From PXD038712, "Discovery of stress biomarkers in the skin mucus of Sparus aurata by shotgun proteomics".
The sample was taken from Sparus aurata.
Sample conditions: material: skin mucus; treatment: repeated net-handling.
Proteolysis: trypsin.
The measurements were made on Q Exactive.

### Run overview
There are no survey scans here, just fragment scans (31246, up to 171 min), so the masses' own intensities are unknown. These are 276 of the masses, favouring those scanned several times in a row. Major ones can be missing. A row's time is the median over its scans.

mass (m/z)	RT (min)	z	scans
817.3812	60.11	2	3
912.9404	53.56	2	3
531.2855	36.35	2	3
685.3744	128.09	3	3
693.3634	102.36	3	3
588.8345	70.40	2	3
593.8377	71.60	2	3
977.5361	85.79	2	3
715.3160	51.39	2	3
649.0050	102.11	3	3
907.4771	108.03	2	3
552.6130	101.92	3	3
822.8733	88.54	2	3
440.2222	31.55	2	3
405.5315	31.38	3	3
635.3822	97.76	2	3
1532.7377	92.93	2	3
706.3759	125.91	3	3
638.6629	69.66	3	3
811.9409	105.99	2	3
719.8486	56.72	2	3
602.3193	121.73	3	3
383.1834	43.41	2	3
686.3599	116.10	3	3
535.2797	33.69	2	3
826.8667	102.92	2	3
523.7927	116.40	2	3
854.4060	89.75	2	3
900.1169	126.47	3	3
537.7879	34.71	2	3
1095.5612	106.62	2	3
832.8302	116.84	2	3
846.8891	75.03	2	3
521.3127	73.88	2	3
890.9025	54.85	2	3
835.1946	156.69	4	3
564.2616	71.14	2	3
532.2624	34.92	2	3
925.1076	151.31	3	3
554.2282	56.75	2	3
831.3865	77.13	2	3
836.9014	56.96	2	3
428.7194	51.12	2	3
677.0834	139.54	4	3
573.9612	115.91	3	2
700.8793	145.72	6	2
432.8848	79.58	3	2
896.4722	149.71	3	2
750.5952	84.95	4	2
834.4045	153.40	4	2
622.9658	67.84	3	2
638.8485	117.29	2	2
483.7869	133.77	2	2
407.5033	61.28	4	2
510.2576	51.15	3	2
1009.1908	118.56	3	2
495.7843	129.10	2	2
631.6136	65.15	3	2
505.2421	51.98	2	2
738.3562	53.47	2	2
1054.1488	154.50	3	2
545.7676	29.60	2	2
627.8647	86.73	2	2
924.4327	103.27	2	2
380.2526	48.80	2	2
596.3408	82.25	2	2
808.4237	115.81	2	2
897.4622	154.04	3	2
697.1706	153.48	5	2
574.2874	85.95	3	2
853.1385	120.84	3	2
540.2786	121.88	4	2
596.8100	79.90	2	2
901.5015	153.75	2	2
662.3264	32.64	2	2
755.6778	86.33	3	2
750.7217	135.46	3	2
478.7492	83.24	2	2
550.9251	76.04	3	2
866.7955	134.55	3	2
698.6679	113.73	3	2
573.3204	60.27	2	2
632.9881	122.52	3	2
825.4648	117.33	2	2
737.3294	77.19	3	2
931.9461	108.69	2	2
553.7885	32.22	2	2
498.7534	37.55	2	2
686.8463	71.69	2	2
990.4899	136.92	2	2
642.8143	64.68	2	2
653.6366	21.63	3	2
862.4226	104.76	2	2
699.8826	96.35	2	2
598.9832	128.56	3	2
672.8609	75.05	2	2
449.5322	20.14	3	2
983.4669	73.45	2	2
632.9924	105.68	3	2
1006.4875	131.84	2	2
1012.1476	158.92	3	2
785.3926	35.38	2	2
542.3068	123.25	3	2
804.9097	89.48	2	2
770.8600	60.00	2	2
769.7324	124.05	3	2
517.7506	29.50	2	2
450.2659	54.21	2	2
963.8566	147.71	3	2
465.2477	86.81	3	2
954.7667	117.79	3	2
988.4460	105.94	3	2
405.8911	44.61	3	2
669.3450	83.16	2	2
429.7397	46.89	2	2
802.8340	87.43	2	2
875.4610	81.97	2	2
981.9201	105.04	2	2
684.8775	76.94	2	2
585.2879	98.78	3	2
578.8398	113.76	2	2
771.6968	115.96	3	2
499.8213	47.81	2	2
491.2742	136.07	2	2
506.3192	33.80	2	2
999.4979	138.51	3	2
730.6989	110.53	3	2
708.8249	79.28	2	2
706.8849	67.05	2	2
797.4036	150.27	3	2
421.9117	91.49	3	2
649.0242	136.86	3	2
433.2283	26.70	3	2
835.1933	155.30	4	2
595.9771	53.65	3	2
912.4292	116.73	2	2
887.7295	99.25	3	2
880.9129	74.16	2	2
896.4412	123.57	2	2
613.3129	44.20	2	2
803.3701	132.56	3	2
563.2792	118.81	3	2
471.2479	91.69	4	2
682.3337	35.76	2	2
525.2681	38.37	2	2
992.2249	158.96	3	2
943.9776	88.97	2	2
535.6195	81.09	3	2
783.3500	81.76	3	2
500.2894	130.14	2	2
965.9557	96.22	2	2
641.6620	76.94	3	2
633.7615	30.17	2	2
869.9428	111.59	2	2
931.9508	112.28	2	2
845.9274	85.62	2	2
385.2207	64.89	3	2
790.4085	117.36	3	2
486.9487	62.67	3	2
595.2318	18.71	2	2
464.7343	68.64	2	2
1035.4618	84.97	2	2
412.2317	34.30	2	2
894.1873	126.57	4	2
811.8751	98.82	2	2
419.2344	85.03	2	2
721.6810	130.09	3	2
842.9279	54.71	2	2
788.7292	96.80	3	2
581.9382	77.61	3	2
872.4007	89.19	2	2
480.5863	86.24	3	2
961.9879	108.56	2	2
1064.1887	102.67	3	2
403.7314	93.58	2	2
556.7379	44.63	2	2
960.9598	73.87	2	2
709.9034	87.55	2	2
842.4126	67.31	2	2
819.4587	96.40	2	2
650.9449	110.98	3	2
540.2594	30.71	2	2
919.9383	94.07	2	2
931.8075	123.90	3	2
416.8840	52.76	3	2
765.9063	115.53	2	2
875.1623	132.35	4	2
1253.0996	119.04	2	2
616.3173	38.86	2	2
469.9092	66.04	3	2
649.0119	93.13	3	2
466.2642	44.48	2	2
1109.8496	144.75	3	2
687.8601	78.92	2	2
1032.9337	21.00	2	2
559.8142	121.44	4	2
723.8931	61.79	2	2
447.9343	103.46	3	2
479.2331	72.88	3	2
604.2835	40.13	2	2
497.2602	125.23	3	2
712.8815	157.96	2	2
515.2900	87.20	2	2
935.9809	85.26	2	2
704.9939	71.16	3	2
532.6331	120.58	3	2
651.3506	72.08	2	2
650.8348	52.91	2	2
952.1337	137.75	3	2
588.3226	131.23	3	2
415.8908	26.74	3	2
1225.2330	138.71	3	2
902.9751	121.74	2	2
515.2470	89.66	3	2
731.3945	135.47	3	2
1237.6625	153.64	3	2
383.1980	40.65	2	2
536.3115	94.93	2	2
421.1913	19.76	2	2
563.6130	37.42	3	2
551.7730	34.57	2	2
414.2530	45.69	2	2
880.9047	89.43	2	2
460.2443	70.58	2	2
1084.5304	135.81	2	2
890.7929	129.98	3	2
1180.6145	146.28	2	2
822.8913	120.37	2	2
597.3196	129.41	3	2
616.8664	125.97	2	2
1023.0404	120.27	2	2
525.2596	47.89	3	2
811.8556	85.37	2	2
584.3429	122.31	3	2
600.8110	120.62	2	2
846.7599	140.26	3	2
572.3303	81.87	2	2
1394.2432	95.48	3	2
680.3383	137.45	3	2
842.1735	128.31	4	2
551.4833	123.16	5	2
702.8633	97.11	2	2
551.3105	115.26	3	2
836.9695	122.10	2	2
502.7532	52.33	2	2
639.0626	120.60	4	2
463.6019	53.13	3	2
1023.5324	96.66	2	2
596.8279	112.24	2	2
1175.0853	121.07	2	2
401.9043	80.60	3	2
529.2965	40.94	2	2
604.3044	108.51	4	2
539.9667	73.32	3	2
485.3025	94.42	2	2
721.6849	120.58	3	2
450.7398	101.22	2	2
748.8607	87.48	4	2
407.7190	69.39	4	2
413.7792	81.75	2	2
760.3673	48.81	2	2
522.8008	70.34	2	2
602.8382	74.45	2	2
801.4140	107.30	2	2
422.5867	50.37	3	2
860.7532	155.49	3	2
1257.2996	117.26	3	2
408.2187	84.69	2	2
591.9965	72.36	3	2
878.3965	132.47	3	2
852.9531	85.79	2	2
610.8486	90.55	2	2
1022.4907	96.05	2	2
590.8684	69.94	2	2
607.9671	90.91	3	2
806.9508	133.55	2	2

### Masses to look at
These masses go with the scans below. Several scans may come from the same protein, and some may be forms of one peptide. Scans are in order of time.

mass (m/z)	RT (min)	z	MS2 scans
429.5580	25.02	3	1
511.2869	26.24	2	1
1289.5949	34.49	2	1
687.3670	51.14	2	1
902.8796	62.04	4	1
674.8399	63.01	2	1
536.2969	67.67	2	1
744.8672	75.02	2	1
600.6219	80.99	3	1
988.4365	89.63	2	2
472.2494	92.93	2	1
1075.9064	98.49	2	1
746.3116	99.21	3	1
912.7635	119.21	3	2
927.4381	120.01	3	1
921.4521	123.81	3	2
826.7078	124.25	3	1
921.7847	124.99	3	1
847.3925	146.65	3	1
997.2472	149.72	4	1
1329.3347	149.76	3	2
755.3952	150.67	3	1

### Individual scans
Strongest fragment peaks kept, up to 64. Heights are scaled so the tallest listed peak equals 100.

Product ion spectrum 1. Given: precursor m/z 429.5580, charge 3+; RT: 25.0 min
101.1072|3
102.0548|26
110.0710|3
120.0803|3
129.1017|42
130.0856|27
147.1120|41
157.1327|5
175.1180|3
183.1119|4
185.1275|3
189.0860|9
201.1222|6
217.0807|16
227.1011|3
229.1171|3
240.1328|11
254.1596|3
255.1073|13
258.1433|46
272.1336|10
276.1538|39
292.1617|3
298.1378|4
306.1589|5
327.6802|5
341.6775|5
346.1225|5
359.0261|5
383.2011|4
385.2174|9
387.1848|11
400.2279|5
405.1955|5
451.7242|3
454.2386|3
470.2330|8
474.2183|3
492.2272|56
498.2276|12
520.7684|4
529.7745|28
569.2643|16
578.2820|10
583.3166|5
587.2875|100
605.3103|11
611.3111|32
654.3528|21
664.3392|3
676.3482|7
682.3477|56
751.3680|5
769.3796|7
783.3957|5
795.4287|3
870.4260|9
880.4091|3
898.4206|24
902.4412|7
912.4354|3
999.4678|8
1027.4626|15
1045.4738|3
Match: IDRPEAISEEK (confidence 0.99)
Source protein: small monomeric GTPase (sar1b, A0A671XXS5)
Ions assigned: y1 at 147.1120 | y2 at 276.1538 | y3 at 405.1955 | y4 at 492.2272 | y5 at 605.3103 | y6 at 676.3482 | y8 at 902.4412 | y8++ at 451.7242 | y9++ at 529.7745 | y10++ at 587.2875 | b2 at 229.1171 | b3 at 385.2174 | b5 at 611.3111 | b5++ at 306.1589 | b6 at 682.3477 | b6++ at 341.6775 | b7 at 795.4287 | y1-H2O at 129.1017 | y1-NH3 at 130.0856 | y2-H2O at 258.1433 | y3-H2O at 387.1848 | y4-H2O at 474.2183 | y9-H2O++ at 520.7684 | y10-H2O++ at 578.2820 | b6-H2O at 664.3392 | a2 at 201.1222 | a5 at 583.3166 | a6 at 654.3528 | AI-CO internal at 157.1327 | AI internal at 185.1275 | SE-CO internal at 189.0860 | SE internal at 217.0807 | PE internal at 227.1011 | RP internal at 254.1596 | DR internal at 272.1336 | PEA internal at 298.1378 | SEE internal at 346.1225 | RPE internal at 383.2011 | RPEA internal at 454.2386 | DRPE internal at 498.2276 | K immonium at 101.1072 | E immonium at 102.0548

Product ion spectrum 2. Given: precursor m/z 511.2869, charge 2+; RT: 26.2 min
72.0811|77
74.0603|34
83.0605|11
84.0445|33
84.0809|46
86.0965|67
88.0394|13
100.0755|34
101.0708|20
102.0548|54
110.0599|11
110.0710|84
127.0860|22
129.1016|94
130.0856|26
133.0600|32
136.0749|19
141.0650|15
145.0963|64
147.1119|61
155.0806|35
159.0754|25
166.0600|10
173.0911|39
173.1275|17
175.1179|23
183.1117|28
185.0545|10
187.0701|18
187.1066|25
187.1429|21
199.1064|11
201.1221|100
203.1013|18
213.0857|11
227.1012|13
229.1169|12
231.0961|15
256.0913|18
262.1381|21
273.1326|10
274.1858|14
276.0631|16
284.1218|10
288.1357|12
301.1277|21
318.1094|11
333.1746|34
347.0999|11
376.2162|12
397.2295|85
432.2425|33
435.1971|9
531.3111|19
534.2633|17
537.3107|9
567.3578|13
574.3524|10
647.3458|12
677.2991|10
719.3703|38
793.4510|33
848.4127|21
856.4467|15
Match: EVPEHAVLK (confidence 0.90)
Source protein: Heterogeneous nuclear ribonucleoprotein U (HNRNPU, A0A671WKQ2)
Ions assigned: y1 at 147.1119 | y5 at 567.3578 | y7 at 793.4510 | y7++ at 397.2295 | b2 at 229.1169 | y1-H2O at 129.1016 | y1-NH3 at 130.0856 | a1 at 102.0548 | a2 at 201.1221 | PEHA internal at 435.1971 | PEHAV internal at 534.2633 | PEHAVL internal at 647.3458 | V immonium at 72.0811 | E-H2O immonium at 84.0445 | K-NH3 immonium at 84.0809 | L/I immonium at 86.0965 | H immonium at 110.0710
Likely interfering peptide: ATEGMVVADK, 2+, precursor 510.76. Ions: b2 at 173.0911 | y2 at 262.1381 | y3 at 333.1746 | y4 at 432.2425 | y5 at 531.3111 | y7 at 719.3703 | y8 at 848.4127

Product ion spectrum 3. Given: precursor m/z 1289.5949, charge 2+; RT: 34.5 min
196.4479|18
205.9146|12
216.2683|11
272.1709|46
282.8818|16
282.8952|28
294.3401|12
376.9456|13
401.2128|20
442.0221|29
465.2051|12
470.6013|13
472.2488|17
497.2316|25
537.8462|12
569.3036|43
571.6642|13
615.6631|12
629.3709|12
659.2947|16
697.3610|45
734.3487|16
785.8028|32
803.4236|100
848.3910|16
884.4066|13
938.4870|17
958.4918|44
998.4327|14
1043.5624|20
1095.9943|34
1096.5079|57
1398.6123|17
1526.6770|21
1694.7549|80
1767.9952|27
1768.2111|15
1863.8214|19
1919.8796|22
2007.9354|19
Match: ASAASPSSGPAPAGAASNQDADQPAEPR (confidence 0.90)
Source protein: COP9 constitutive photomorphogenic homolog subunit 7A (COPS7A, A0A671YEV1)
Ions assigned: y2 at 272.1709 | y3 at 401.2128 | y4 at 472.2488 | y5 at 569.3036 | y6 at 697.3610 | y13 at 1398.6123 | y15 at 1526.6770 | y17 at 1694.7549 | y20 at 1919.8796 | y23++ at 1095.9943 | b8 at 659.2947 | b11 at 884.4066 | b22-H2O at 1863.8214 | PSSGPA internal at 497.2316

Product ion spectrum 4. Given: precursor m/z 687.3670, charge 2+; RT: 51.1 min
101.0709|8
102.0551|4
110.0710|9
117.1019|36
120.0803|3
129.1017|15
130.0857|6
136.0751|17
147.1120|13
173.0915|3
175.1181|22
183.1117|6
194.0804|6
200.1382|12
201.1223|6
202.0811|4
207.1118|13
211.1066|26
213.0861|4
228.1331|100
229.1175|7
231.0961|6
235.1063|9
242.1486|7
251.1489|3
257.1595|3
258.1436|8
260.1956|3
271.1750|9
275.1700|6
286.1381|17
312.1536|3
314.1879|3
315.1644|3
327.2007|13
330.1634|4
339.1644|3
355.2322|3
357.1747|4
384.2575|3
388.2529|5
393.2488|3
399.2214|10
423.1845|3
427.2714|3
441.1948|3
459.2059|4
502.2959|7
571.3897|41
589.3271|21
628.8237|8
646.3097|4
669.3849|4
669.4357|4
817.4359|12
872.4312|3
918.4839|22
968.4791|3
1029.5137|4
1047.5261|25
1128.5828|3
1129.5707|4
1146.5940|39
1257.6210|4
Match: VQVETEVSNLQK (confidence 0.99)
Source protein: COP9 constitutive photomorphogenic homolog subunit 7A (COPS7A, A0A671YEV1)
Ions assigned: y1 at 147.1120 | y2 at 275.1700 | y3 at 388.2529 | y4 at 502.2959 | y5 at 589.3271 | y7 at 817.4359 | y8 at 918.4839 | y9 at 1047.5261 | y10 at 1146.5940 | b2 at 228.1331 | b3 at 327.2007 | b8 at 872.4312 | y1-H2O at 129.1017 | y1-NH3 at 130.0857 | y2-H2O at 257.1595 | y2-NH3 at 258.1436 | y9-H2O at 1029.5137 | y10-H2O at 1128.5828 | y10-NH3 at 1129.5707 | y11-NH3 at 1257.6210 | y11-H2O++ at 628.8237 | b2-NH3 at 211.1066 | a2 at 200.1382 | VE-CO internal at 201.1223 | SN internal at 202.0811 | ET-H2O internal at 213.0861 | VE internal at 229.1175 | ET internal at 231.0961 | LQ internal at 242.1486 | VET-H2O internal at 312.1536 | SNL internal at 315.1644 | VET internal at 330.1634 | QVE-H2O internal at 339.1644 | QVE internal at 357.1747 | VETE internal at 459.2059 | Q immonium at 101.0709 | E immonium at 102.0551

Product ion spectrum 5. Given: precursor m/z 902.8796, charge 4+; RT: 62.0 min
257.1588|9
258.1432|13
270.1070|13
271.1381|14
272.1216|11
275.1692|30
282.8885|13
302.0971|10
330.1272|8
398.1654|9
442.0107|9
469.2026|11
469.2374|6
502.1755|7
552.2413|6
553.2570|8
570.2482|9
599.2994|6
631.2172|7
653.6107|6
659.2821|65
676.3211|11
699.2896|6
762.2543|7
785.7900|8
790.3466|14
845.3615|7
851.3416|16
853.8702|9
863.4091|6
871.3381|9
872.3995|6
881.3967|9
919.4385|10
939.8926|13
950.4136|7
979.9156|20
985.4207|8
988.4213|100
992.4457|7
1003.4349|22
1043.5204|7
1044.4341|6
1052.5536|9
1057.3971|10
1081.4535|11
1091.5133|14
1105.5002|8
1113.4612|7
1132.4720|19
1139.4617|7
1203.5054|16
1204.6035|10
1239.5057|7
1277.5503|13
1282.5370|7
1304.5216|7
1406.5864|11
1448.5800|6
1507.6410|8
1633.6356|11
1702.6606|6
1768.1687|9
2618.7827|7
Match: GDVDDMEKIEAEDGEPGDQATEGDADKDTNADQK (confidence 0.99)
Source protein: Heterogeneous nuclear ribonucleoprotein U (HNRNPU, A0A671WKQ2)
Ions assigned: y2 at 275.1692 | y6 at 676.3211 | y8 at 919.4385 | y10 at 1105.5002 | y10++ at 553.2570 | y12 at 1277.5503 | y13 at 1406.5864 | y14 at 1507.6410 | y16++ at 853.8702 | y18++ at 939.8926 | y19++ at 988.4213 | y19+++ at 659.2821 | y21++ at 1081.4535 | b3 at 272.1216 | b5 at 502.1755 | b7 at 762.2543 | b9 at 1003.4349 | b10 at 1132.4720 | b11 at 1203.5054 | b15 at 1633.6356 | y2-H2O at 257.1588 | y2-NH3 at 258.1432 | y16-NH3++ at 845.3615 | y19-NH3++ at 979.9156 | y20-NH3++ at 1044.4341 | b9-H2O at 985.4207 | PGD internal at 270.1070 | EDG internal at 302.0971 | DVD internal at 330.1272 | PGDQ internal at 398.1654 | PGDQA internal at 469.2026 | PGDQAT internal at 570.2482

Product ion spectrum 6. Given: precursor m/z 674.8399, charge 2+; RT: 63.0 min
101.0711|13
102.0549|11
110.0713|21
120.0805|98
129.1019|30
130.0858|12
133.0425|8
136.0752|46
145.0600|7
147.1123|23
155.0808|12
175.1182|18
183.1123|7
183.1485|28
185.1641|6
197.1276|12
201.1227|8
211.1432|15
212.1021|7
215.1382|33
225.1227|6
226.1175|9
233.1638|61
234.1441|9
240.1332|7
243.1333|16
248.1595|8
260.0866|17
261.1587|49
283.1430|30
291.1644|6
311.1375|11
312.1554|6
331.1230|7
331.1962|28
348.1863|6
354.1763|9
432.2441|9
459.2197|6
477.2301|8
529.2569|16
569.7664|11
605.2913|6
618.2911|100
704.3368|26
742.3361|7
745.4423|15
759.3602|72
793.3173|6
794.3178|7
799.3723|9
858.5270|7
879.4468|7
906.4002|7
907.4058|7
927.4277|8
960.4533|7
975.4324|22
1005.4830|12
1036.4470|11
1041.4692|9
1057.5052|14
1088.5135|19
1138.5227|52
Match: FLLSEPGQENSK (confidence 0.99)
Source protein: Suppressor of tumorigenicity 14 protein homolog (st14a, A0A671XMG9)
Ions assigned: y1 at 147.1123 | y2 at 234.1441 | y3 at 348.1863 | y4 at 477.2301 | y5 at 605.2913 | y7 at 759.3602 | y9 at 975.4324 | y10 at 1088.5135 | b2 at 261.1587 | y1-H2O at 129.1019 | y1-NH3 at 130.0858 | y4-H2O at 459.2197 | y7-NH3 at 742.3361 | a2 at 233.1638 | ENS internal at 331.1230 | Q immonium at 101.0711 | E immonium at 102.0549 | F immonium at 120.0805

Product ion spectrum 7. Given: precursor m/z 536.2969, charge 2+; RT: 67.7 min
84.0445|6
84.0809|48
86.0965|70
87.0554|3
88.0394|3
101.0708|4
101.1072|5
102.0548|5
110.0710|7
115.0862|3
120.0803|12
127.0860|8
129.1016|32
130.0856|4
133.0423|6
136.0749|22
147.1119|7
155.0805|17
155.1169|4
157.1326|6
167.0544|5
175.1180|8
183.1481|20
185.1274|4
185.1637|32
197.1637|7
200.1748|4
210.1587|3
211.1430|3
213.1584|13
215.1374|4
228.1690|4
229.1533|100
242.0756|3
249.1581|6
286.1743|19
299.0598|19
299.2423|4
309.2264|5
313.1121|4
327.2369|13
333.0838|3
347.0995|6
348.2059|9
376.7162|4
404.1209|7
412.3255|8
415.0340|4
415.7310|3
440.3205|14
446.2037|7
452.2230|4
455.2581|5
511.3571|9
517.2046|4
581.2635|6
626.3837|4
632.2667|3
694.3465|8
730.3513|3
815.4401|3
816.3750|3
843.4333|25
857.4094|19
Match: KVVIADC[Carbamidomethyl]GPL (confidence 0.99)
Source protein: Peptidyl-prolyl cis-trans isomerase (LOC115592637, A0A671YP63)
Ions assigned: y2 at 229.1533 | y3 at 286.1743 | y4 at 446.2037 | y6 at 632.2667 | b2 at 228.1690 | b3 at 327.2369 | b4 at 440.3205 | b5 at 511.3571 | b6 at 626.3837 | b8 at 843.4333 | b2-H2O at 210.1587 | b2-NH3 at 211.1430 | b3-H2O at 309.2264 | a1 at 101.1072 | a2 at 200.1748 | a3 at 299.2423 | a4 at 412.3255 | a8 at 815.4401 | GP-CO internal at 127.0860 | GP internal at 155.0805 | IA-CO internal at 157.1326 | IA internal at 185.1274 | VI-CO internal at 185.1637 | VI internal at 213.1584 | DC[Carbamidomethyl]G internal at 333.0838 | ADC[Carbamidomethyl] internal at 347.0995 | ADC[Carbamidomethyl]G internal at 404.1209 | K-NH3 immonium at 84.0809 | L/I immonium at 86.0965 | D immonium at 88.0394 | C(cam) immonium at 133.0423

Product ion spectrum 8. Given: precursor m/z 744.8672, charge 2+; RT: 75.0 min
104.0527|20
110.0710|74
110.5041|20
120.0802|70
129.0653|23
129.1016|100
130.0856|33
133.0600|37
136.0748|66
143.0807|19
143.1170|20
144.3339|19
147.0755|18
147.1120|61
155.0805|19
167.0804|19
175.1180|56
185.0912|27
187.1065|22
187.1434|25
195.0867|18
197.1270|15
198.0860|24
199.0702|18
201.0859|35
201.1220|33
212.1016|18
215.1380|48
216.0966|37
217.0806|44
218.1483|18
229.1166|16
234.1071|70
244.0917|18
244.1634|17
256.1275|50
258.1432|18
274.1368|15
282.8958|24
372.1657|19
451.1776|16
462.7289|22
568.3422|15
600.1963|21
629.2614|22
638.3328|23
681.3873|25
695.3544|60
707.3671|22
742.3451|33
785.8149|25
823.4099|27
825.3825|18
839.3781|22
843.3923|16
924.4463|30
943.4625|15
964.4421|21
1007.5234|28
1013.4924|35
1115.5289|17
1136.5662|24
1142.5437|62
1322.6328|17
Match: AYHEQLTVAEITN (confidence 0.99)
Source protein: a variant or close relative of Tubulin alpha chain (LOC115577038, A0A671YW87)
Ions assigned: y1 at 133.0600 | y2 at 234.1071 | b3 at 372.1657 | b5 at 629.2614 | b6 at 742.3451 | b7 at 843.3923 | b9 at 1013.4924 | b10 at 1142.5437 | y2-H2O at 216.0966 | y2-NH3 at 217.0806 | b7-H2O at 825.3825 | b8-H2O at 924.4463 | b8-H2O++ at 462.7289 | H immonium at 110.0710 | Y immonium at 136.0748

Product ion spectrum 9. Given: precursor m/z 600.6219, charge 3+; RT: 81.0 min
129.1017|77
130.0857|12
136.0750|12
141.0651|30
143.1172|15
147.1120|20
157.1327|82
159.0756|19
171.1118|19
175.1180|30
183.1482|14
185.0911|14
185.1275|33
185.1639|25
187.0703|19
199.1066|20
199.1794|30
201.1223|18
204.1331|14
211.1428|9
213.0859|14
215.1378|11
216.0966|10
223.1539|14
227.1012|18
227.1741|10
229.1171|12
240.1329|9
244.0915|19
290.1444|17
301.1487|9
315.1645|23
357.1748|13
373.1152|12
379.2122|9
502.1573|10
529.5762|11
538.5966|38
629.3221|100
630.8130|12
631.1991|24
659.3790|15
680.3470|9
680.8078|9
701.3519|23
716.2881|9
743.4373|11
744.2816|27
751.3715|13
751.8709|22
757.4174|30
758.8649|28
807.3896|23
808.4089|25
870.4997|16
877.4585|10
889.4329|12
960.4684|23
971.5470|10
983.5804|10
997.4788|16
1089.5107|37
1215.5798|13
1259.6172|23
Match: ADPDC[Carbamidomethyl]EELIKPLEDR (confidence 0.99)
Source protein: Uncharacterized LOC115581582 (LOC115581582, A0A671THP2)
Ions assigned: y1 at 175.1180 | y2 at 290.1444 | y5 at 629.3221 | y5++ at 315.1645 | y6 at 757.4174 | y6++ at 379.2122 | y7 at 870.4997 | y8 at 983.5804 | y11++ at 701.3519 | y12++ at 758.8649 | y13++ at 807.3896 | y13+++ at 538.5966 | b2 at 187.0703 | a2 at 159.0756 | PDC[Carbamidomethyl] internal at 373.1152 | PDC[Carbamidomethyl]E internal at 502.1573 | PDC[Carbamidomethyl]EE internal at 631.1991 | PDC[Carbamidomethyl]EEL internal at 744.2816

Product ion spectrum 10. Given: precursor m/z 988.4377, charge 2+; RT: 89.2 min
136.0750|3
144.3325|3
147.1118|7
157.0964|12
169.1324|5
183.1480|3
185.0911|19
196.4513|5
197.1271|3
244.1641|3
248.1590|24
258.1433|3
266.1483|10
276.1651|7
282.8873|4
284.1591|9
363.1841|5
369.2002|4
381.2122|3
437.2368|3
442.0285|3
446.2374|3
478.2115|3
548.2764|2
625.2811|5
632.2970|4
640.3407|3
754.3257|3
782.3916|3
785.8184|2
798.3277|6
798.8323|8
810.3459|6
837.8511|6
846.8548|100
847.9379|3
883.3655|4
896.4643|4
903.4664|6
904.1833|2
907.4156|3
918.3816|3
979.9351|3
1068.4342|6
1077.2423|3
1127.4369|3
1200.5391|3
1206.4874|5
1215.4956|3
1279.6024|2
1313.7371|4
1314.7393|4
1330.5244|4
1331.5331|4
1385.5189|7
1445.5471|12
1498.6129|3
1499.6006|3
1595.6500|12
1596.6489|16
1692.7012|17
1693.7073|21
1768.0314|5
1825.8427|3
Match: SPVPPLEEEDEEFDDTK (confidence 0.99)
Source protein: Heterogeneous nuclear ribonucleoprotein U (HNRNPU, A0A671WKQ2)
Ions assigned: y1 at 147.1118 | y2 at 248.1590 | y3 at 363.1841 | y4 at 478.2115 | y5 at 625.2811 | y6 at 754.3257 | y7 at 883.3655 | y9 at 1127.4369 | y11 at 1385.5189 | y12 at 1498.6129 | y13 at 1595.6500 | y13++ at 798.3277 | y14 at 1692.7012 | y14++ at 846.8548 | b2 at 185.0911 | b3 at 284.1591 | b4 at 381.2122 | y14-H2O++ at 837.8511 | b3-H2O at 266.1483 | a2 at 157.0964 | PV-CO internal at 169.1324 | PV internal at 197.1271 | PPLE internal at 437.2368 | y13++ isotope at 798.8323 | y13 isotope at 1596.6489 | y14 isotope at 1693.7073

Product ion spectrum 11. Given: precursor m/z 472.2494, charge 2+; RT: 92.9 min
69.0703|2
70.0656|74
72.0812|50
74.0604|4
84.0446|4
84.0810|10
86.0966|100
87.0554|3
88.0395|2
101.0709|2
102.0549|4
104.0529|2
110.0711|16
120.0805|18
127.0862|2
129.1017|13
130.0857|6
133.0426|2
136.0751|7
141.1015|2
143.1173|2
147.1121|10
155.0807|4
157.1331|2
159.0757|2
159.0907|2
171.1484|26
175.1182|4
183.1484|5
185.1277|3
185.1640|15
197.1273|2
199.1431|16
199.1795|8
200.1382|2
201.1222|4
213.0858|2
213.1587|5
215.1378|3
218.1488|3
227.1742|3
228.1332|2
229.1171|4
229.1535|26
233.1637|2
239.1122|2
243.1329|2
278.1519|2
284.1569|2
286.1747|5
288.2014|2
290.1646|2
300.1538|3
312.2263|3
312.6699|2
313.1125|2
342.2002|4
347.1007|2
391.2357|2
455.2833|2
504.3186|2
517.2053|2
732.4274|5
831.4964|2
Against scan 7, this peptide measures about 128.10 Da lighter. The peaks in common include that scan's y2 and y3. Moved by the same mass: scan 7's b3 to 199.1431 (b2 here), b4 to 312.2263 (b3 here).
Match: VVIADC[Carbamidomethyl]GPL (confidence 0.95)
Source protein: Peptidyl-prolyl cis-trans isomerase (LOC115592637, A0A671YP63)
Ions assigned: y2 at 229.1535 | y3 at 286.1747 | b2 at 199.1431 | b3 at 312.2263 | a2 at 171.1484 | GP-CO internal at 127.0862 | GP internal at 155.0807 | IA-CO internal at 157.1331 | IA internal at 185.1277 | VI-CO internal at 185.1640 | VI internal at 213.1587 | IAD internal at 300.1538 | ADC[Carbamidomethyl] internal at 347.1007 | P immonium at 70.0656 | V immonium at 72.0812 | L/I immonium at 86.0966 | D immonium at 88.0395 | C(cam) immonium at 133.0426

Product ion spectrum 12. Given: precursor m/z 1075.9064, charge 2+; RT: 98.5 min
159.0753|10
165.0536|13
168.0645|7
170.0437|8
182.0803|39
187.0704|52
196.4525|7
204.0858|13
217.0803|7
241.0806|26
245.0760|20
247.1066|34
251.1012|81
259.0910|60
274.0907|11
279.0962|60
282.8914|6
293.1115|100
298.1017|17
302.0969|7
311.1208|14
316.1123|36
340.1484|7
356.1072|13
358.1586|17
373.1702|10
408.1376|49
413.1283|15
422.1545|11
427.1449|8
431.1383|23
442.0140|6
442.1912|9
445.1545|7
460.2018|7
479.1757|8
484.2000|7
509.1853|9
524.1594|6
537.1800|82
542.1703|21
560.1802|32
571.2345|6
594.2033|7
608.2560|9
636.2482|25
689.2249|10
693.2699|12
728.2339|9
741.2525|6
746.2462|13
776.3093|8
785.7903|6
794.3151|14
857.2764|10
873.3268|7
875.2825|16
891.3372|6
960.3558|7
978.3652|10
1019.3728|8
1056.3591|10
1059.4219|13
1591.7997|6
Match: DYEEVGTDSVGEEDEGEEY (confidence 0.99)
Source protein: Tubulin alpha chain (LOC115577038, A0A671YW87)
Ions assigned: y1 at 182.0803 | y2 at 311.1208 | y6 at 741.2525 | y9 at 1056.3591 | b2 at 279.0962 | b3 at 408.1376 | b4 at 537.1800 | b5 at 636.2482 | b6 at 693.2699 | b7 at 794.3151 | y2-H2O at 293.1115 | y3-H2O at 422.1545 | y4-H2O at 479.1757 | b7-H2O at 776.3093 | b8-H2O at 891.3372 | b9-H2O at 978.3652 | a2 at 251.1012 | a4 at 509.1853 | a5 at 608.2560 | GT internal at 159.0753 | GE internal at 187.0704 | TD internal at 217.0803 | EE-H2O internal at 241.0806 | ED internal at 245.0760 | EE internal at 259.0910 | GEE-H2O internal at 298.1017 | DEG internal at 302.0969 | GEE internal at 316.1123 | EEV-H2O internal at 340.1484 | EEV internal at 358.1586 | VGTD internal at 373.1702 | GEED internal at 431.1383 | EGEE internal at 445.1545

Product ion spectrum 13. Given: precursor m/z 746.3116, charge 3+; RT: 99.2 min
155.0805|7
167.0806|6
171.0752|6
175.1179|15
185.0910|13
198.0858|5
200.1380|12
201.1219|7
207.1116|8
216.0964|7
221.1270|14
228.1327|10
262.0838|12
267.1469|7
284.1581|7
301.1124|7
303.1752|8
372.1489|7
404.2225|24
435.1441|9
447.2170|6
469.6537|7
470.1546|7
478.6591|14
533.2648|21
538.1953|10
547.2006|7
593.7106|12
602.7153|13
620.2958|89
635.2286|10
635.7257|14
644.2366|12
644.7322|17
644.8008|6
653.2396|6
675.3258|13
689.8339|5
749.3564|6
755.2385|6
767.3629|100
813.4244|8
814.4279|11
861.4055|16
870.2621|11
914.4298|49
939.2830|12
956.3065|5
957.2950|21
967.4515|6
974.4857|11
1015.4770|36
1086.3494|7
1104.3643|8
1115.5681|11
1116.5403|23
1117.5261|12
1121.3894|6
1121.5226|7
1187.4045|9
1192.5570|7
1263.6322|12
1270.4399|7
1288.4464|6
Match: QSGSC[Carbamidomethyl]HDDSFTTFFSETGAR (confidence 0.99)
Source protein: a variant or close relative of Tubulin alpha chain (LOC115577038, A0A671YW87)
Ions assigned: y1 at 175.1179 | y3 at 303.1752 | y4 at 404.2225 | y5 at 533.2648 | y6 at 620.2958 | y7 at 767.3629 | y8 at 914.4298 | y9 at 1015.4770 | b2 at 216.0964 | b10 at 1121.3894 | y7-H2O at 749.3564 | b2-H2O at 198.0858 | b7-NH3 at 755.2385 | b8-NH3 at 870.2621 | b8-H2O++ at 435.1441 | b9-H2O at 956.3065 | b9-NH3 at 957.2950 | b9-H2O++ at 478.6591 | b10-NH3 at 1104.3643 | b11-H2O++ at 602.7153 | b12-H2O++ at 653.2396

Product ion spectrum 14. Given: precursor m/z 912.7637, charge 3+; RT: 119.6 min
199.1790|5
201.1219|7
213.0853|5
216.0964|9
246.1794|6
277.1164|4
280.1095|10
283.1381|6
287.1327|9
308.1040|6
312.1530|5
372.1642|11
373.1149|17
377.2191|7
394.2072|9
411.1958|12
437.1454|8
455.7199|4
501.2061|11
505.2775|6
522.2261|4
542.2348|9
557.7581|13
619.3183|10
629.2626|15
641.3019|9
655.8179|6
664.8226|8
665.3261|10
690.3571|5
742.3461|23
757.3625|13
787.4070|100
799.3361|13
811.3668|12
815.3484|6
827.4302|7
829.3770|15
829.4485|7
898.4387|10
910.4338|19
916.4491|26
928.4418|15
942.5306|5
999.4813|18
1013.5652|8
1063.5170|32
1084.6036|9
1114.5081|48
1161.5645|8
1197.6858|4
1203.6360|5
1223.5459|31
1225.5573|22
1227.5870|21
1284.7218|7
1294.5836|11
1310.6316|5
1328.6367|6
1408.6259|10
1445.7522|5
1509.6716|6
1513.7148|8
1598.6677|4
Match: AYHEQLSVADITNAC[Carbamidomethyl]FEPANQMVK (confidence 0.99)
Source protein: Tubulin alpha chain (LOC115577038, A0A671YW87)
Ions assigned: y2 at 246.1794 | y3 at 377.2191 | y4 at 505.2775 | y5 at 619.3183 | y6 at 690.3571 | y7 at 787.4070 | y7++ at 394.2072 | y8 at 916.4491 | y9 at 1063.5170 | y10 at 1223.5459 | y11 at 1294.5836 | y12 at 1408.6259 | y13 at 1509.6716 | b3 at 372.1642 | b4 at 501.2061 | b5 at 629.2626 | b6 at 742.3461 | b7 at 829.3770 | b8 at 928.4418 | b9 at 999.4813 | b10 at 1114.5081 | b10++ at 557.7581 | b11 at 1227.5870 | b12 at 1328.6367 | b12++ at 664.8226 | b14 at 1513.7148 | b14++ at 757.3625 | y8-H2O at 898.4387 | b7-H2O at 811.3668 | b8-H2O at 910.4338 | b8-H2O++ at 455.7199 | b12-H2O at 1310.6316 | b12-H2O++ at 655.8179 | LS internal at 201.1219 | TN internal at 216.0964 | FE internal at 277.1164 | C[Carbamidomethyl]F-CO internal at 280.1095 | PAN internal at 283.1381 | TNA internal at 287.1327 | C[Carbamidomethyl]F internal at 308.1040 | PANQ internal at 411.1958 | C[Carbamidomethyl]FE internal at 437.1454 | PANQM internal at 542.2348 | PANQMV internal at 641.3019 | b12++ isotope at 665.3261

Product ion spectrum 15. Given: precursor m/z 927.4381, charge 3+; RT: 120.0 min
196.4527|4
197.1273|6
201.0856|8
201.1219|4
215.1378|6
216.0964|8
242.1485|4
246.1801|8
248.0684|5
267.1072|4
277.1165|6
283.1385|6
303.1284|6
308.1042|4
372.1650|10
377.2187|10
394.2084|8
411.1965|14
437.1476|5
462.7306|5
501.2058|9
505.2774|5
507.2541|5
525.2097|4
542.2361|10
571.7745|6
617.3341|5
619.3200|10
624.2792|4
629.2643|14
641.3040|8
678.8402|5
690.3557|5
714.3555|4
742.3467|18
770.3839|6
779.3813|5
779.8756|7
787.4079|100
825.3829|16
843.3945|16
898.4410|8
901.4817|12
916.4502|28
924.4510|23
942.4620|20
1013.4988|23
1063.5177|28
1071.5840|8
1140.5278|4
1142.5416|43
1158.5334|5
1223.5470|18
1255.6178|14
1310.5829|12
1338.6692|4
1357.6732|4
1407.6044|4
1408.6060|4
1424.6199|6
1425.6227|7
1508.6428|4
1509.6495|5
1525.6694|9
Compared with scan 8, this peptide measures about 1291.57 Da heavier. Recurring here: scan 8's b3, b5, b6, b7, b9 and b10. Shifted by that mass: scan 8's y1 to 1424.6199 (y12 here), y2 to 1525.6694 (y13 here).
Match: AYHEQLTVAEITNSC[Carbamidomethyl]FEPANQMVK (confidence 0.99)
Source protein: a variant or close relative of Tubulin alpha chain (LOC115577038, A0A671YW87)
Ions assigned: y2 at 246.1801 | y3 at 377.2187 | y4 at 505.2774 | y5 at 619.3200 | y6 at 690.3557 | y7 at 787.4079 | y7++ at 394.2084 | y8 at 916.4502 | y9 at 1063.5177 | y10 at 1223.5470 | y11 at 1310.5829 | y12 at 1424.6199 | y13 at 1525.6694 | b3 at 372.1650 | b4 at 501.2058 | b5 at 629.2643 | b6 at 742.3467 | b7 at 843.3945 | b8 at 942.4620 | b9 at 1013.4988 | b9++ at 507.2541 | b10 at 1142.5416 | b10++ at 571.7745 | b11 at 1255.6178 | b12++ at 678.8402 | b14++ at 779.3813 | y7-NH3 at 770.3839 | y8-H2O at 898.4410 | y12-NH3 at 1407.6044 | y13-NH3 at 1508.6428 | b7-H2O at 825.3829 | b8-H2O at 924.4510 | b8-H2O++ at 462.7306 | b12-H2O at 1338.6692 | a6 at 714.3555 | LT-H2O internal at 197.1273 | AE internal at 201.0856 | TV internal at 201.1219 | LT internal at 215.1378 | TN internal at 216.0964 | QL internal at 242.1485 | SC[Carbamidomethyl] internal at 248.0684 | HE internal at 267.1072 | FE internal at 277.1165 | PAN internal at 283.1385 | TNS internal at 303.1284 | C[Carbamidomethyl]F internal at 308.1042 | PANQ internal at 411.1965 | C[Carbamidomethyl]FE internal at 437.1476 | PANQM internal at 542.2361 | PANQMV internal at 641.3040 | y12-NH3 isotope at 1408.6060 | y12 isotope at 1425.6227 | y13-NH3 isotope at 1509.6495

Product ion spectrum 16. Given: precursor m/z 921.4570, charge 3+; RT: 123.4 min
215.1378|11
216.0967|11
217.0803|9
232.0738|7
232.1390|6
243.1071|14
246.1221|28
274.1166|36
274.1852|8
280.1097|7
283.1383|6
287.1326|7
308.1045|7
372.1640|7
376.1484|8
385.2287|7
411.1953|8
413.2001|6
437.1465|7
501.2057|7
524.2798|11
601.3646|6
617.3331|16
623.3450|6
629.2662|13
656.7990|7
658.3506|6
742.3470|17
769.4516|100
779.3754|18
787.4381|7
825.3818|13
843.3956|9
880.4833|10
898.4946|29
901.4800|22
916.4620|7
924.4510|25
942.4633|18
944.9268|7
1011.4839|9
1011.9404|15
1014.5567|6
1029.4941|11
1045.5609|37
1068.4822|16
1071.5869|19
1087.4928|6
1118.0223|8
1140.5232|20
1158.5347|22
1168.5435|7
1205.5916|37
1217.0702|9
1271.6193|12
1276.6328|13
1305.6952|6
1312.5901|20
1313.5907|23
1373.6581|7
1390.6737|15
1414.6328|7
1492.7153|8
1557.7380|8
Match: AYHEQLTVSEITNAC[Carbamidomethyl]FEPANQLVK (confidence 0.99)
Source protein: a variant or close relative of Tubulin alpha chain (LOC115577038, A0A671YW87)
Ions assigned: y5 at 601.3646 | y7 at 769.4516 | y7++ at 385.2287 | y8 at 898.4946 | y9 at 1045.5609 | y10 at 1205.5916 | y11 at 1276.6328 | y12 at 1390.6737 | b3 at 372.1640 | b4 at 501.2057 | b5 at 629.2662 | b6 at 742.3470 | b7 at 843.3956 | b8 at 942.4633 | b9 at 1029.4941 | b10 at 1158.5347 | b11 at 1271.6193 | b14 at 1557.7380 | b14++ at 779.3754 | y8-H2O at 880.4833 | b7-H2O at 825.3818 | b7-H2O++ at 413.2001 | b8-H2O at 924.4510 | b9-H2O at 1011.4839 | b10-H2O at 1140.5232 | LT internal at 215.1378 | TN internal at 216.0967 | SE internal at 217.0803 | AC[Carbamidomethyl] internal at 232.0738 | NQ internal at 243.1071 | C[Carbamidomethyl]F-CO internal at 280.1097 | PAN internal at 283.1383 | TNA internal at 287.1326 | C[Carbamidomethyl]F internal at 308.1045 | PANQ internal at 411.1953 | C[Carbamidomethyl]FE internal at 437.1465 | PANQL internal at 524.2798 | PANQLV internal at 623.3450

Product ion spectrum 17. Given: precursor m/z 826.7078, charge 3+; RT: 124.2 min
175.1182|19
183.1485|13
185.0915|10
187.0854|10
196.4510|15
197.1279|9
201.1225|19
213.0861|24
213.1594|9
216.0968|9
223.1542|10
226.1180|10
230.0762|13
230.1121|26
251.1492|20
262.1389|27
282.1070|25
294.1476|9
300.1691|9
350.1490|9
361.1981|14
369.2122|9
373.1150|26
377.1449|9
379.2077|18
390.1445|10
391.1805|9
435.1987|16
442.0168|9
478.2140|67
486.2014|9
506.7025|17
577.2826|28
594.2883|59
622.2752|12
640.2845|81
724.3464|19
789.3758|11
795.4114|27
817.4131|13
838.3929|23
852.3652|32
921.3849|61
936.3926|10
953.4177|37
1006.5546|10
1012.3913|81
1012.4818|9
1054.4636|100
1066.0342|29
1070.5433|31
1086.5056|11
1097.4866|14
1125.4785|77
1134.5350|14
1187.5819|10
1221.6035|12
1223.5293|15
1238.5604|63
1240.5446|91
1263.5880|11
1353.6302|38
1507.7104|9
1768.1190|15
Match: HLQTC[Carbamidomethyl]PDC[Carbamidomethyl]ILWTDNFVSEDK (confidence 0.99)
Source protein: Uncharacterized LOC115581582 (LOC115581582, A0A671THP2)
Ions assigned: y2 at 262.1389 | y3 at 391.1805 | y4 at 478.2140 | y5 at 577.2826 | y6 at 724.3464 | y7 at 838.3929 | y8 at 953.4177 | y9 at 1054.4636 | y10 at 1240.5446 | y11 at 1353.6302 | b2 at 251.1492 | b3 at 379.2077 | b5 at 640.2845 | b7 at 852.3652 | b8 at 1012.3913 | b8++ at 506.7025 | b9 at 1125.4785 | b10 at 1238.5604 | y8-NH3 at 936.3926 | y10-NH3 at 1223.5293 | b3-H2O at 361.1981 | b5-H2O at 622.2752 | a2 at 223.1542 | a9 at 1097.4866 | PD-CO internal at 185.0915 | PD internal at 213.0861 | DN internal at 230.0762 | QT internal at 230.1121 | LW internal at 300.1691 | C[Carbamidomethyl]PD internal at 373.1150 | DNF internal at 377.1449 | QTC[Carbamidomethyl] internal at 390.1445 | PDC[Carbamidomethyl]I internal at 486.2014

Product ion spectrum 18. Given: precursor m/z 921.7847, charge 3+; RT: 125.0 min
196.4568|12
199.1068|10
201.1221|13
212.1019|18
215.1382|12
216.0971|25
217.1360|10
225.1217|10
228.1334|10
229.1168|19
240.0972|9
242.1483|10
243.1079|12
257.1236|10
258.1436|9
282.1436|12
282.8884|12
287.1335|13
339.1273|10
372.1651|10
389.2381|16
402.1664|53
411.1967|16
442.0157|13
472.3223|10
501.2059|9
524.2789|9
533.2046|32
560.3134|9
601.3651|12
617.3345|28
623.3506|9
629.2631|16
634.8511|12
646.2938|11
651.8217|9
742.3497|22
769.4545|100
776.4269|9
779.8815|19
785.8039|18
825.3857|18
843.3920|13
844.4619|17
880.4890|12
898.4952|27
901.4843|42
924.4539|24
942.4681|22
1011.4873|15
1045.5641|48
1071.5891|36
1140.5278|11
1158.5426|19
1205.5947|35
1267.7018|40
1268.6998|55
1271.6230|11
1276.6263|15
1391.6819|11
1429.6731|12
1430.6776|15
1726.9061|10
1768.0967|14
Match: AYHEQLTVSEITNAC[Carbamidomethyl]FEPANQLVK as its M+1 isotope (confidence 0.75); AYHEQLTVSEITN[Deamidated]AC[Carbamidomethyl]FEPANQLVK (confidence 0.10)
Source protein: a variant or close relative of Tubulin alpha chain (LOC115577038, A0A671YW87)
Ions assigned under the best match: y5 at 601.3651 | y7 at 769.4545 | y8 at 898.4952 | y9 at 1045.5641 | y10 at 1205.5947 | y11 at 1276.6263 | b3 at 372.1651 | b4 at 501.2059 | b5 at 629.2631 | b6 at 742.3497 | b7 at 843.3920 | b8 at 942.4681 | b10 at 1158.5426 | b11 at 1271.6230 | y8-H2O at 880.4890 | b7-H2O at 825.3857 | b8-H2O at 924.4539 | b9-H2O at 1011.4873 | b10-H2O at 1140.5278 | TNA internal at 287.1335 | PANQ internal at 411.1967 | PANQL internal at 524.2789 | PANQLV internal at 623.3506

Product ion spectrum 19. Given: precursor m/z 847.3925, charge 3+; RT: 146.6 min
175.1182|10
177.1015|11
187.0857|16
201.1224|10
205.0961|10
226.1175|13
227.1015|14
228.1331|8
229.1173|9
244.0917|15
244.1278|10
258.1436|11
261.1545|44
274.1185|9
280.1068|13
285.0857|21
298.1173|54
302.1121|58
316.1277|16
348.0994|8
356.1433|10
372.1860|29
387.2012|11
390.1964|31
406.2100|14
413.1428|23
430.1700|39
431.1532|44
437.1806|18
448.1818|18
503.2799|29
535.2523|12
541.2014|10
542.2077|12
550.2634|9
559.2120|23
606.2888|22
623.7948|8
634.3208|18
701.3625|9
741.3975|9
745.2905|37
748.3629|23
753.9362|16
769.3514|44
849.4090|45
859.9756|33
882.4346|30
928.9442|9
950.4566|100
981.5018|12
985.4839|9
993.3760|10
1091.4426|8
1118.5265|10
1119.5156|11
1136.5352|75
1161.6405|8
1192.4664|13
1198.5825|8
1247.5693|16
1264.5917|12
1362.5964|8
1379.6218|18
Match: GFYSLPEEGESFSEVIYAEMQK (confidence 0.90)
Source protein: Heterogeneous nuclear ribonucleoprotein U (HNRNPU, A0A671WKQ2)
Ions assigned: y3 at 406.2100 | y4 at 535.2523 | y5 at 606.2888 | y6 at 769.3514 | y7 at 882.4346 | y8 at 981.5018 | b2 at 205.0961 | y2-NH3 at 258.1436 | b2-H2O at 187.0857 | b4-H2O at 437.1806 | b5-H2O at 550.2634 | a2 at 177.1015

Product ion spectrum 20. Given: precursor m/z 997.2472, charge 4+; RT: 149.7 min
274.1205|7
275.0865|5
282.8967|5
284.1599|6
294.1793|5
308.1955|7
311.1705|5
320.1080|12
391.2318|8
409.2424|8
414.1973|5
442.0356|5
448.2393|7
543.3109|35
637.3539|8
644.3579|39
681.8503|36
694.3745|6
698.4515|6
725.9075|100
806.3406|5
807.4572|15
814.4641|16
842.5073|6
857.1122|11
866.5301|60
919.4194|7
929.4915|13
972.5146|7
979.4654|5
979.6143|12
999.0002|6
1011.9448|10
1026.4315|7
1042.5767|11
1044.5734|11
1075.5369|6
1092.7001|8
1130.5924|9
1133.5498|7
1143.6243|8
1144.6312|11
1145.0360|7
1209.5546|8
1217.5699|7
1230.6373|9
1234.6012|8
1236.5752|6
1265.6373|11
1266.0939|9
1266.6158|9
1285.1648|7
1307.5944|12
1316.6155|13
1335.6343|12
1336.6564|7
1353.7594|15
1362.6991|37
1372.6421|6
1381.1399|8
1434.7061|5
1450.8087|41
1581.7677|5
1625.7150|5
Match: GMMLEDLENALAEHAPAGGDLASELPPLTIDGIPVSVDK (confidence 0.90)
Source protein: Nuclear respiratory factor 1 (NRF1, A0A671YYG3)
Ions assigned: y4 at 448.2393 | y6 at 644.3579 | y8 at 814.4641 | y9 at 929.4915 | y10 at 1042.5767 | y11 at 1143.6243 | y13 at 1353.7594 | y14 at 1450.8087 | y14++ at 725.9075 | y26++ at 1285.1648 | y26+++ at 857.1122 | b3 at 320.1080 | b15 at 1625.7150 | b20++ at 1011.9448 | PVS internal at 284.1599 | LPP internal at 308.1955 | PPLT internal at 409.2424 | PPLTID internal at 637.3539 | y11 isotope at 1144.6312
Likely interfering peptide: LDMSPVHDMPLAC[Carbamidomethyl]LSTELIPLIPVAEK, 3+, precursor 997.19. Ions: y5 at 543.3109 | y8 at 866.5301 | y9 at 979.6143 | b9 at 1026.4315 | y10 at 1092.7001 | b11 at 1236.5752

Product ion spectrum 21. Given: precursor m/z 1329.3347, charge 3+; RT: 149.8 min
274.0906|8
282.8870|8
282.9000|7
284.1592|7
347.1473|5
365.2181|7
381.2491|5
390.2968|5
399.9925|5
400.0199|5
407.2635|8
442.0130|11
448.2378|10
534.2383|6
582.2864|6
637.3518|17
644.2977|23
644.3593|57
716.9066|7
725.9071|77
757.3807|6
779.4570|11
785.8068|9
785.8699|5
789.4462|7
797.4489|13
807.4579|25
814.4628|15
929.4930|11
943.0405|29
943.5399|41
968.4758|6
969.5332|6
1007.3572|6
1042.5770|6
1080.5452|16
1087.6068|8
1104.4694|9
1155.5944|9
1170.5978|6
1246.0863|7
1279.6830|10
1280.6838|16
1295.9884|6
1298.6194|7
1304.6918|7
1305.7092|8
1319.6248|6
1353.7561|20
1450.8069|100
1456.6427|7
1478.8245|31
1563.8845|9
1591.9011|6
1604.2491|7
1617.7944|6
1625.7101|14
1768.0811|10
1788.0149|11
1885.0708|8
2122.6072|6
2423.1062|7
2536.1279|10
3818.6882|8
Same neutral mass as scan 20, in a different charge state and at about the same time. Recurring here: that scan's y4, y6, y8, y9, y10, y13, y14 and y14++.
Match: GMMLEDLENALAEHAPAGGDLASELPPLTIDGIPVSVDK (confidence 0.90)
Source protein: Nuclear respiratory factor 1 (NRF1, A0A671YYG3)
Ions assigned: y4 at 448.2378 | y6 at 644.3593 | y8 at 814.4628 | y9 at 929.4930 | y10 at 1042.5770 | y13 at 1353.7561 | y14 at 1450.8069 | y14++ at 725.9071 | y15 at 1563.8845 | b10 at 1104.4694 | b15 at 1625.7101 | b24 at 2423.1062 | b25 at 2536.1279 | y8-NH3 at 797.4489 | y14-H2O++ at 716.9066 | PVS internal at 284.1592 | PPLTID internal at 637.3518

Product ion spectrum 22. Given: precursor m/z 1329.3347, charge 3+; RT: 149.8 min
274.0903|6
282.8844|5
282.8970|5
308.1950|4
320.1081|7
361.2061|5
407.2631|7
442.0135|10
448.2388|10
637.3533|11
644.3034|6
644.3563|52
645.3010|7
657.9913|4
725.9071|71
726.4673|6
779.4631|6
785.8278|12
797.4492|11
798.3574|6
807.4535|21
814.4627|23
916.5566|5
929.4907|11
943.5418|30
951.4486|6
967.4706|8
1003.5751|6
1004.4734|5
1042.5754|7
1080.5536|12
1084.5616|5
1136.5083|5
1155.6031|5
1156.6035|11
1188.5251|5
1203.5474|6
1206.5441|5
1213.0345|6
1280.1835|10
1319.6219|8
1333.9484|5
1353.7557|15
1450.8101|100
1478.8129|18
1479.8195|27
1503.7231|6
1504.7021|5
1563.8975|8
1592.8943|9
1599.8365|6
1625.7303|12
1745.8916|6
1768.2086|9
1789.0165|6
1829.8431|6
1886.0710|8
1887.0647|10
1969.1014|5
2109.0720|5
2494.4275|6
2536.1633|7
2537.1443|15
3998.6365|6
The same precursor as scan 21 and at about the same time. Shared peaks include that scan's y6, y8, y9, y10, y13, y14, y14++ and y15.
Match: GMMLEDLENALAEHAPAGGDLASELPPLTIDGIPVSVDK (confidence 0.90)
Source protein: Nuclear respiratory factor 1 (NRF1, A0A671YYG3)
Ions assigned: y3 at 361.2061 | y4 at 448.2388 | y6 at 644.3563 | y8 at 814.4627 | y9 at 929.4907 | y10 at 1042.5754 | y13 at 1353.7557 | y14 at 1450.8101 | y14++ at 725.9071 | y15 at 1563.8975 | b3 at 320.1081 | b15 at 1625.7303 | b25 at 2536.1633 | LPP internal at 308.1950 | PPLTID internal at 637.3533

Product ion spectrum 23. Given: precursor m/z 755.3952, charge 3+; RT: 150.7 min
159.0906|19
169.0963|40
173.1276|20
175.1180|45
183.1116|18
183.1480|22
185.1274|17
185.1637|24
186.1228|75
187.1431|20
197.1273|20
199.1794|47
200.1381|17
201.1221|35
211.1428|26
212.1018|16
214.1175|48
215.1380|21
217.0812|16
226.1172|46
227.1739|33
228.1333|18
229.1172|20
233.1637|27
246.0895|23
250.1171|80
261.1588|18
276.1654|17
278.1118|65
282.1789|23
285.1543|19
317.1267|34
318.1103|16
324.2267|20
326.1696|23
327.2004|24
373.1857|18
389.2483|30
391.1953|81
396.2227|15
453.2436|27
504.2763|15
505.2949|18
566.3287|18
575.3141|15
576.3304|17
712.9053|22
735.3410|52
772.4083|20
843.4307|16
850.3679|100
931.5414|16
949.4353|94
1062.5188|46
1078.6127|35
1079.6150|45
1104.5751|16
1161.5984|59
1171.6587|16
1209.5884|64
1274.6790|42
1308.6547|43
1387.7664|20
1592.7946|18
Match: NYLPAINGIVFLVDC[Carbamidomethyl]ADLTR (confidence 0.99)
Source protein: small monomeric GTPase (sar1b, A0A671XXS5)
Ions assigned: y1 at 175.1180 | y2 at 276.1654 | y3 at 389.2483 | y4 at 504.2763 | y5 at 575.3141 | y6 at 735.3410 | y7 at 850.3679 | y8 at 949.4353 | y9 at 1062.5188 | y10 at 1209.5884 | y11 at 1308.6547 | y14 at 1592.7946 | b2 at 278.1118 | b3 at 391.1953 | b8 at 843.4307 | y3-H2O++ at 186.1228 | b3-H2O at 373.1857 | a2 at 250.1171 | PA internal at 169.0963 | LP-CO internal at 183.1480 | AI internal at 185.1274 | LT-CO internal at 187.1431 | LT-H2O internal at 197.1273 | IN-CO internal at 200.1381 | DL-CO internal at 201.1221 | LP internal at 211.1428 | LT internal at 215.1380 | IN internal at 228.1333 | DL internal at 229.1172 | FL-CO internal at 233.1637 | FL internal at 261.1588 | LPA internal at 282.1789 | ING internal at 285.1543 | PAIN internal at 396.2227 | PAING internal at 453.2436 | PAINGI internal at 566.3287

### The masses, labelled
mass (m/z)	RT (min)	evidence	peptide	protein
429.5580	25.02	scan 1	IDRPEAISEEK	sar1b
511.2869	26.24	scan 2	EVPEHAVLK	HNRNPU
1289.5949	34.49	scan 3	ASAASPSSGPAPAGAASNQDADQPAEPR	COPS7A
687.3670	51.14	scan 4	VQVETEVSNLQK	COPS7A
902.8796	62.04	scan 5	GDVDDMEKIEAEDGEPGDQATEGDADKDTNADQK	HNRNPU
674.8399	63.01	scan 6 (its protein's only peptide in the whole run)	FLLSEPGQENSK	st14a (rests on one peptide)
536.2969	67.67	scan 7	KVVIADC[Carbamidomethyl]GPL	Peptidyl-prolyl cis-trans isomerase (A0A671YP63)
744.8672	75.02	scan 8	AYHEQLTVAEITN	a variant or close relative of Tubulin alpha chain (A0A671YW87)
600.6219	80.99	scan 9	ADPDC[Carbamidomethyl]EELIKPLEDR	Uncharacterized LOC115581582 (A0A671THP2)
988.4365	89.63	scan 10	SPVPPLEEEDEEFDDTK	HNRNPU
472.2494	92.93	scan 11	VVIADC[Carbamidomethyl]GPL	Peptidyl-prolyl cis-trans isomerase (A0A671YP63)
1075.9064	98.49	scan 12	DYEEVGTDSVGEEDEGEEY	Tubulin alpha chain (A0A671YW87)
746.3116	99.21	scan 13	QSGSC[Carbamidomethyl]HDDSFTTFFSETGAR	a variant or close relative of Tubulin alpha chain (A0A671YW87)
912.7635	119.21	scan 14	AYHEQLSVADITNAC[Carbamidomethyl]FEPANQMVK	Tubulin alpha chain (A0A671YW87)
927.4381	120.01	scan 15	AYHEQLTVAEITNSC[Carbamidomethyl]FEPANQMVK	a variant or close relative of Tubulin alpha chain (A0A671YW87)
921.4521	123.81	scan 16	AYHEQLTVSEITNAC[Carbamidomethyl]FEPANQLVK	a variant or close relative of Tubulin alpha chain (A0A671YW87)
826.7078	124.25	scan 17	HLQTC[Carbamidomethyl]PDC[Carbamidomethyl]ILWTDNFVSEDK	Uncharacterized LOC115581582 (A0A671THP2)
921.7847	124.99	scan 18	AYHEQLTVSEITNAC[Carbamidomethyl]FEPANQLVK as its M+1 isotope (uncertain)	a variant or close relative of Tubulin alpha chain (A0A671YW87)
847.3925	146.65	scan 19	GFYSLPEEGESFSEVIYAEMQK	HNRNPU
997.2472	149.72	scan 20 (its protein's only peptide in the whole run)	GMMLEDLENALAEHAPAGGDLASELPPLTIDGIPVSVDK	NRF1 (rests on one peptide)
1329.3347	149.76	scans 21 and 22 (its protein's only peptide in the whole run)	GMMLEDLENALAEHAPAGGDLASELPPLTIDGIPVSVDK	NRF1 (rests on one peptide)
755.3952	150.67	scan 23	NYLPAINGIVFLVDC[Carbamidomethyl]ADLTR	sar1b

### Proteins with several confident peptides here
- Scans 1 and 23: 2 peptides of small monomeric GTPase (sar1b, A0A671XXS5). These scans cover residues 95-114 and 143-153 of its 205 residues.
- Scans 2, 5, 10 and 19: 4 peptides of Heterogeneous nuclear ribonucleoprotein U (HNRNPU, A0A671WKQ2). These scans cover residues 133-166, 198-214, 554-562 and 565-586 of its 813 residues.
- Scans 3 and 4: 2 peptides of COP9 constitutive photomorphogenic homolog subunit 7A (COPS7A, A0A671YEV1). These scans cover residues 194-205 and 209-236 of its 268 residues.
- Scans 7 and 11: 2 peptides of Peptidyl-prolyl cis-trans isomerase (LOC115592637, A0A671YP63). These scans cover residues 95-104 of its 104 residues.
- Scans 8, 12, 13, 14, 15, 16 and 18: 6 peptides of Tubulin alpha chain (LOC115577038, A0A671YW87) or of its close relatives.
- Scans 9 and 17: 2 peptides of Uncharacterized LOC115581582 (LOC115581582, A0A671THP2). These scans cover residues 19-33 and 118-137 of its 198 residues.